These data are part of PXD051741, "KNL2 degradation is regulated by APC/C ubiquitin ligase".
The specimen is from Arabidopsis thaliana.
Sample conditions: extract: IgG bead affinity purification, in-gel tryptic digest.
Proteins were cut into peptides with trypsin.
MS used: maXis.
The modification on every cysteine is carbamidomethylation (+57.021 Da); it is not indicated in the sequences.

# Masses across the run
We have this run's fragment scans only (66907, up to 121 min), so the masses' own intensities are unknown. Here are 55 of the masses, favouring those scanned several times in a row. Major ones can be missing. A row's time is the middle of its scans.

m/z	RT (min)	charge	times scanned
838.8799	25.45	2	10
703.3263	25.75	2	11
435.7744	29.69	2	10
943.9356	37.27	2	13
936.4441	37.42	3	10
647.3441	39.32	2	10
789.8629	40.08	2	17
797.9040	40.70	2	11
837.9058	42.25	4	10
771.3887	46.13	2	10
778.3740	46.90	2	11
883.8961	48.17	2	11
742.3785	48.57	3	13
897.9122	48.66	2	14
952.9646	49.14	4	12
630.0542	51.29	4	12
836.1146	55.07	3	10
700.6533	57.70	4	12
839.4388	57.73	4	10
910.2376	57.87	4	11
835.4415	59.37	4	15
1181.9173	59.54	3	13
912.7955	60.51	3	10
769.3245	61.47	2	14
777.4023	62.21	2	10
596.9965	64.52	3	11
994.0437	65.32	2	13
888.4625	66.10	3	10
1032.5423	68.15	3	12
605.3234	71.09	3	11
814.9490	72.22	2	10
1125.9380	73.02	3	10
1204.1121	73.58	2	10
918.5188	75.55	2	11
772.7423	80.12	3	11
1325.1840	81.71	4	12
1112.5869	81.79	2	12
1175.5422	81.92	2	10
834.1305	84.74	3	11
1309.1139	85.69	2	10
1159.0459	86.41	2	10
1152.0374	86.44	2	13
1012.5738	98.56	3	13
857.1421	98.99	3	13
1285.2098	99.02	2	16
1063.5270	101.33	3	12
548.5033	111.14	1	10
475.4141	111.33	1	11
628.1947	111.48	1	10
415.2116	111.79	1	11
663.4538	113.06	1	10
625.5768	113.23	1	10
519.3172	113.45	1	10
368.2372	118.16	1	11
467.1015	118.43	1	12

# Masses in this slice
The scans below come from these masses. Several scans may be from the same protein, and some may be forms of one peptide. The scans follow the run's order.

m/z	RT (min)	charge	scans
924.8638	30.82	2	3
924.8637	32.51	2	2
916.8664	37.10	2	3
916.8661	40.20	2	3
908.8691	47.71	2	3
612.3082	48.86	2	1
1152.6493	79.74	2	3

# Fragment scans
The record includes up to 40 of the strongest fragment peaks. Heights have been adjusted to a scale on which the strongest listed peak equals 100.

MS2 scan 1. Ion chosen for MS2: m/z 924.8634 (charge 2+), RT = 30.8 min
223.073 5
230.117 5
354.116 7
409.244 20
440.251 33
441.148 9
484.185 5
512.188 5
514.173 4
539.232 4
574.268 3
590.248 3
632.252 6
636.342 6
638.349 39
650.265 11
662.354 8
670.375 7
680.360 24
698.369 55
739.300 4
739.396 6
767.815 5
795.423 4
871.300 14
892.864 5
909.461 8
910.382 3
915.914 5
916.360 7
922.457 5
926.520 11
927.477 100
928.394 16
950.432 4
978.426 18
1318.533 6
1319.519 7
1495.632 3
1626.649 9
What it could be:
1) ADENTPNHVPDM(ox)ASMGM(ox) (confidence 0.75)
2) ADENTPNHVPDM(ox)ASM(ox)GM (confidence 0.15)
Positional isomers that this scan does not fully resolve.
Protein: Chaperonin CPN60-like 2, mitochondrial (At3g13860, Q93ZM7)
Matched peaks (best match):
* 978.43 = b9
* 871.30 = y8
* 1626.65 = b15
* 441.15 = y4
* 916.36 = precursor-NH3++
* 1319.52 = b12-H2O
* 354.12 = y3
* 1318.53 = y12
* 892.86 = precursor-CH4SO++
* 512.19 = y5
* 223.07 = y2
* 950.43 = a9
* 739.30 = b14-H2O++
* 514.17 = b5-NH3
* 1495.63 = b14

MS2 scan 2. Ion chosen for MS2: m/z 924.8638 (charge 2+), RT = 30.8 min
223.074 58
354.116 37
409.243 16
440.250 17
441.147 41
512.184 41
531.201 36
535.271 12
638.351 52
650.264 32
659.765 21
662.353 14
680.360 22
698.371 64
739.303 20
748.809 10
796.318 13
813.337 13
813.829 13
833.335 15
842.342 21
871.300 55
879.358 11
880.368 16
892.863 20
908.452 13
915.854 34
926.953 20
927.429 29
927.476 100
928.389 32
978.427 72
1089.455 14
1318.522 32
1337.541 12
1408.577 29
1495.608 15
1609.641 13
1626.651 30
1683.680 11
What it could be:
1) ADENTPNHVPDM(ox)ASMGM(ox) (confidence 0.99)
Protein: Chaperonin CPN60-like 2, mitochondrial (At3g13860, Q93ZM7)
Matched peaks:
* 978.43 = b9
* 223.07 = y2
* 871.30 = y8
* 512.18 = y5
* 441.15 = y4
* 354.12 = y3
* 531.20 = b5
* 915.85 = precursor-H2O++
* 1318.52 = y12
* 1626.65 = b15
* 1408.58 = b13
* 842.34 = b16++
* 659.77 = y12++
* 892.86 = precursor-CH4SO++
* 739.30 = b14-H2O++
* 833.34 = b16-H2O++
* 1495.61 = b14
* 813.83 = b15++
* 1337.54 = b12
* 1683.68 = b16
* 879.36 = b8

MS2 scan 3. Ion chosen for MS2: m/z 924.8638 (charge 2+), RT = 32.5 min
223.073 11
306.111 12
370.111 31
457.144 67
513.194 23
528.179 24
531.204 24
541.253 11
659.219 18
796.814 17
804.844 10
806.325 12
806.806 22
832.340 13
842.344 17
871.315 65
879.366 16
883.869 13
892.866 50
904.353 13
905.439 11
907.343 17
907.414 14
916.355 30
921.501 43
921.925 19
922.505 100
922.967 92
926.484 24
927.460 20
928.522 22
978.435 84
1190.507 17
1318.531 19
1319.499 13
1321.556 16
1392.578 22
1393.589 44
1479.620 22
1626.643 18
The same precursor as scan 2, but 2 min later. A modification may sit on another residue here, which would move the fragments between the two sites. Recurring here: scan 2's b5, b8, b9, b15, b16++, y2, y8 and y12.
What it could be:
1) ADENTPNHVPDMASM(ox)GM(ox) (confidence 0.99)
Protein: Chaperonin CPN60-like 2, mitochondrial (At3g13860, Q93ZM7)
Matched peaks:
* 978.44 = b9
* 457.14 = y4
* 871.32 = y8
* 892.87 = precursor-CH4SO++
* 370.11 = y3
* 916.36 = precursor-NH3++
* 531.20 = b5
* 528.18 = y5
* 513.19 = b5-H2O
* 1479.62 = b14
* 1392.58 = b13
* 1318.53 = y12
* 659.22 = y6
* 1626.64 = b15
* 1190.51 = b11
* 842.34 = b16++
* 879.37 = b8
* 1321.56 = b12
* 306.11 = y3-CH4SO
* 223.07 = y2

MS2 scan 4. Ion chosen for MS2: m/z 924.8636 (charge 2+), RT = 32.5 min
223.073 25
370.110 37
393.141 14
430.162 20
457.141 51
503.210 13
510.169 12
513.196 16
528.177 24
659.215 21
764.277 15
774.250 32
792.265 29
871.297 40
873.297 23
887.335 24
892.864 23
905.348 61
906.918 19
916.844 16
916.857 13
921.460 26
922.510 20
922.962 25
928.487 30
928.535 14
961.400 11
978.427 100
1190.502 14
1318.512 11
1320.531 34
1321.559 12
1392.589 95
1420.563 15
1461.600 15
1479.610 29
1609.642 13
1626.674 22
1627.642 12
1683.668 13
Same precursor as scan 2, but 2 min later. A modification may sit on another residue here, which would move the fragments between the two sites. The peaks in common include that scan's b9, b15, b16, y2, y8 and y12.
What it could be:
1) ADENTPNHVPDMASM(ox)GM(ox) (confidence 0.98)
Protein: Chaperonin CPN60-like 2, mitochondrial (At3g13860, Q93ZM7)
Matched peaks:
* 978.43 = b9
* 1392.59 = b13
* 457.14 = y4
* 871.30 = y8
* 370.11 = y3
* 774.25 = y7
* 1479.61 = b14
* 223.07 = y2
* 528.18 = y5
* 892.86 = precursor-CH4SO++
* 1626.67 = b15
* 659.22 = y6
* 430.16 = b4
* 513.20 = b5-H2O
* 1461.60 = b14-H2O
* 393.14 = y4-CH4SO
* 1190.50 = b11
* 1683.67 = b16
* 1609.64 = b15-NH3
* 1321.56 = b12
* 510.17 = y5-H2O
* 961.40 = b9-NH3
* 1318.51 = y12

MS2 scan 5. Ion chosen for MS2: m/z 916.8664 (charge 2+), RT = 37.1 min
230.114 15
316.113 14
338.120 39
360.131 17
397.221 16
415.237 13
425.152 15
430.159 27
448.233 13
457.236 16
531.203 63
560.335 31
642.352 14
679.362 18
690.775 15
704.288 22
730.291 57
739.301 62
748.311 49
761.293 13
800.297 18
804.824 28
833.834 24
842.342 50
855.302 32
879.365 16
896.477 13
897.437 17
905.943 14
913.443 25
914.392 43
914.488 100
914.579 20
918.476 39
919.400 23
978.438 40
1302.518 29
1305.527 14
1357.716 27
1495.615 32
Compared with scan 4, this peptide measures about 15.99 Da lighter. Recurring here: scan 4's b4 and b9. Moved by the same mass: scan 4's y8 to 855.30, y12 to 1302.52.
What it could be:
1) ADENTPNHVPDM(ox)ASMGM (confidence 0.99)
Protein: Chaperonin CPN60-like 2, mitochondrial (At3g13860, Q93ZM7)
Matched peaks:
* 531.20 = b5
* 739.30 = b14-H2O++
* 842.34 = b16++
* 748.31 = b14++
* 978.44 = b9
* 338.12 = y3
* 855.30 = y8
* 1495.62 = b14
* 1302.52 = y12
* 804.82 = b15-H2O++
* 430.16 = b4
* 833.83 = b16-NH3++
* 879.37 = b8
* 425.15 = y4
* 316.11 = b3
* 448.23 = internal-PNHV

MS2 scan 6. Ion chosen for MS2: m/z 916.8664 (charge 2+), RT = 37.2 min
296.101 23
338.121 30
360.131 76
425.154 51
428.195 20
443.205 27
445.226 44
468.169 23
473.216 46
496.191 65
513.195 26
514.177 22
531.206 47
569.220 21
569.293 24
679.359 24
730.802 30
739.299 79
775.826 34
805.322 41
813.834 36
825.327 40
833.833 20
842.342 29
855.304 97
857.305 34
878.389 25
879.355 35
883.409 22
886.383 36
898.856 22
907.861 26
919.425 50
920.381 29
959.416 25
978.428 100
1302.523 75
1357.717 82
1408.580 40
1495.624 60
The same precursor as scan 5 and at about the same time. The peaks in common include that scan's b8, b9, b14, b16++, y3, y4, y8 and y12.
What it could be:
1) ADENTPNHVPDM(ox)ASMGM (confidence 0.99)
Protein: Chaperonin CPN60-like 2, mitochondrial (At3g13860, Q93ZM7)
Matched peaks:
* 978.43 = b9
* 855.30 = y8
* 739.30 = b14-H2O++
* 1302.52 = y12
* 496.19 = y5
* 1495.62 = b14
* 425.15 = y4
* 531.21 = b5
* 805.32 = b15-NH3++
* 1408.58 = b13
* 813.83 = b15++
* 879.36 = b8
* 338.12 = y3
* 842.34 = b16++
* 513.20 = b5-H2O
* 907.86 = precursor-H2O++
* 514.18 = b5-NH3
* 833.83 = b16-NH3++

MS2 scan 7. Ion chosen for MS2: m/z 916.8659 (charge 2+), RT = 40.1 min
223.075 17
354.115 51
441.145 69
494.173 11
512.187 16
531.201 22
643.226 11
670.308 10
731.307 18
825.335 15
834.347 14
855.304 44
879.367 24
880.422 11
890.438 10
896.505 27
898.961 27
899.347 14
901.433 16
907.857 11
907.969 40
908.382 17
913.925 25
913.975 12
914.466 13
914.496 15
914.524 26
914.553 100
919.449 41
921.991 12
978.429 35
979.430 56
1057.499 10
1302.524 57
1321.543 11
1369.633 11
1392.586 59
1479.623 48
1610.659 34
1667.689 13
The same precursor as scan 5, but 3 min later. A modification may sit on another residue here, which would move the fragments between the two sites. Recurring here: scan 5's b5, b8, b9, y8 and y12.
What it could be:
1) ADENTPNHVPDMASMGM(ox) (confidence 0.99)
Protein: Chaperonin CPN60-like 2, mitochondrial (At3g13860, Q93ZM7)
Matched peaks:
* 441.15 = y4
* 1392.59 = b13
* 1302.52 = y12
* 354.12 = y3
* 1479.62 = b14
* 855.30 = y8
* 978.43 = b9
* 1610.66 = b15
* 879.37 = b8
* 531.20 = b5
* 731.31 = b14-H2O++
* 223.08 = y2
* 512.19 = y5
* 825.34 = b16-H2O++
* 834.35 = b16++
* 1667.69 = b16
* 494.17 = y5-H2O
* 1321.54 = b12
* 907.86 = precursor-H2O++
* 643.23 = y6

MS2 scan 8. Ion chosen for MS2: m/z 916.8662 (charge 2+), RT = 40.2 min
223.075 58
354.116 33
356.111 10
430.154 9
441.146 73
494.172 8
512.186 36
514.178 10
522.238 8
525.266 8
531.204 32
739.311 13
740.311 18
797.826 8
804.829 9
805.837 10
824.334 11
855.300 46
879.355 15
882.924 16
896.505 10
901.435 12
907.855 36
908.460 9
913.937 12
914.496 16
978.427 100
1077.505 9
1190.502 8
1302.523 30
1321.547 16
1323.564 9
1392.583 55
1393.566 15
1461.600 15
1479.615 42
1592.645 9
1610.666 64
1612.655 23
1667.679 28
The same precursor as scan 5, but 3 min later. A modification may sit on another residue here, which would move the fragments between the two sites. Shared peaks include that scan's b4, b5, b8, b9, y8 and y12.
What it could be:
1) ADENTPNHVPDMASMGM(ox) (confidence 0.99)
Protein: Chaperonin CPN60-like 2, mitochondrial (At3g13860, Q93ZM7)
Matched peaks:
* 978.43 = b9
* 441.15 = y4
* 1610.67 = b15
* 223.08 = y2
* 1392.58 = b13
* 855.30 = y8
* 1479.62 = b14
* 907.86 = precursor-H2O++
* 512.19 = y5
* 354.12 = y3
* 531.20 = b5
* 1302.52 = y12
* 1667.68 = b16
* 740.31 = b14++
* 1321.55 = b12
* 879.36 = b8
* 1461.60 = b14-H2O
* 805.84 = b15++
* 514.18 = b5-NH3
* 1592.65 = b15-H2O
* 430.15 = b4
* 494.17 = y5-H2O
* 1190.50 = b11

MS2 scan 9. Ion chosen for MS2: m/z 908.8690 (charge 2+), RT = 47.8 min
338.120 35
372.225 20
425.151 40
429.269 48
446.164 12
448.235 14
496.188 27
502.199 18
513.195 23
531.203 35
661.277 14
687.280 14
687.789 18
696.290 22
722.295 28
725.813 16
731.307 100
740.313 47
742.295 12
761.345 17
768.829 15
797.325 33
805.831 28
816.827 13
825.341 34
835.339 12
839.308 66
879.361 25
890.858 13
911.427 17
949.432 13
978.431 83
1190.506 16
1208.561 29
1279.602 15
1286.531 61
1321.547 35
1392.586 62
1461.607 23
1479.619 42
Against scan 7, the neutral mass is about 15.99 Da lighter. The peaks in common include that scan's b5, b8, b9, b12, b13 and b14. Moved by the same mass: that scan's y3 to 338.12, y4 to 425.15, y5 to 496.19, y8 to 839.31, y12 to 1286.53.
What it could be:
1) ADENTPNHVPDMASMGM (confidence 0.99)
Protein: Chaperonin CPN60-like 2, mitochondrial (At3g13860, Q93ZM7)
Matched peaks:
* 731.31 = b14-H2O++
* 978.43 = b9
* 839.31 = y8
* 1392.59 = b13
* 1286.53 = y12
* 740.31 = b14++
* 1479.62 = b14
* 425.15 = y4
* 531.20 = b5
* 338.12 = y3
* 1321.55 = b12
* 825.34 = b16-H2O++
* 797.33 = b15-NH3++
* 805.83 = b15++
* 496.19 = y5
* 879.36 = b8
* 513.20 = b5-H2O
* 1461.61 = b14-H2O
* 502.20 = internal-PDMAS
* 687.79 = b13-H2O++
* 1190.51 = b11
* 661.28 = b12++
* 742.30 = b7

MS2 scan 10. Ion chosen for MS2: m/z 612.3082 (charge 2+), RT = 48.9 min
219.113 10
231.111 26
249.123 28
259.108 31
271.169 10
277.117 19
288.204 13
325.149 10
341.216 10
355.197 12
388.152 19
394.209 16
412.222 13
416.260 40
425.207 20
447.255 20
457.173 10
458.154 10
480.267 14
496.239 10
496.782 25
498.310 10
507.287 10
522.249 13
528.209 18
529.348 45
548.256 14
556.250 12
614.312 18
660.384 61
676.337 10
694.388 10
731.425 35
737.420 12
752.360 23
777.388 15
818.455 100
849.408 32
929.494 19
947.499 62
What it could be:
1) EFESAMLQLR (confidence 0.99)
Protein: Pentatricopeptide repeat-containing protein At1g15480, mitochondrial (At1g15480, Q9XI21)
Matched peaks:
* 818.46 = y7
* 947.50 = y8
* 660.38 = y5
* 529.35 = y4
* 416.26 = y3
* 731.43 = y6
* 259.11 = b2-H2O
* 249.12 = a2
* 929.49 = y8-H2O
* 388.15 = b3-H2O
* 277.12 = b2
* 288.20 = y2

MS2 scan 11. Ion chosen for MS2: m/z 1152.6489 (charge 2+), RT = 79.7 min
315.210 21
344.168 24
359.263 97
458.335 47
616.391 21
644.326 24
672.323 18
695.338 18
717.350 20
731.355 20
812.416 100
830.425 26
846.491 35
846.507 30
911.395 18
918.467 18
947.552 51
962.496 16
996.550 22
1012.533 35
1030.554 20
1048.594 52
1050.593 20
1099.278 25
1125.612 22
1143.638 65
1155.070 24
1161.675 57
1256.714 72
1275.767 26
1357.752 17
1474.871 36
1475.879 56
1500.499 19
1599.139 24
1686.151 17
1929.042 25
What it could be:
1) TALTDAASVSLLLTTTEASVLVK (confidence 0.99)
Protein: Chaperonin CPN60-like 2, mitochondrial (At3g13860, Q93ZM7)
Matched peaks:
* 812.42 = b9-H2O
* 359.26 = y3
* 1256.71 = b13
* 1143.64 = b12
* 1161.68 = y11
* 1475.88 = y14 13C
* 1048.59 = y10
* 947.55 = y9
* 458.34 = y4
* 1474.87 = y14
* 1012.53 = b11-H2O
* 846.49 = y8
* 830.43 = b9
* 644.33 = b7
* 1125.61 = b12-H2O
* 616.39 = y6
* 731.36 = b8
* 1030.55 = b11
* 1357.75 = b14

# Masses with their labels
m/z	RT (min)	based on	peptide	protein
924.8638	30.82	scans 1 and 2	ADENTPNHVPDM(ox)ASMGM(ox)	At3g13860
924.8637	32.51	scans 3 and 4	ADENTPNHVPDMASM(ox)GM(ox)	At3g13860
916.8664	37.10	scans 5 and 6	ADENTPNHVPDM(ox)ASMGM	At3g13860
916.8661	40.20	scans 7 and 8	ADENTPNHVPDMASMGM(ox)	At3g13860
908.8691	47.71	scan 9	ADENTPNHVPDMASMGM	At3g13860
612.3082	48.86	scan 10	EFESAMLQLR	At1g15480
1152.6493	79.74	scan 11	TALTDAASVSLLLTTTEASVLVK	At3g13860

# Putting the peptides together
- Scans 1, 2, 3, 4, 5, 6, 7, 8, 9 and 11: 2 peptides of Chaperonin CPN60-like 2, mitochondrial (At3g13860, Q93ZM7). These scans cover residues 533-572 of its 572 residues.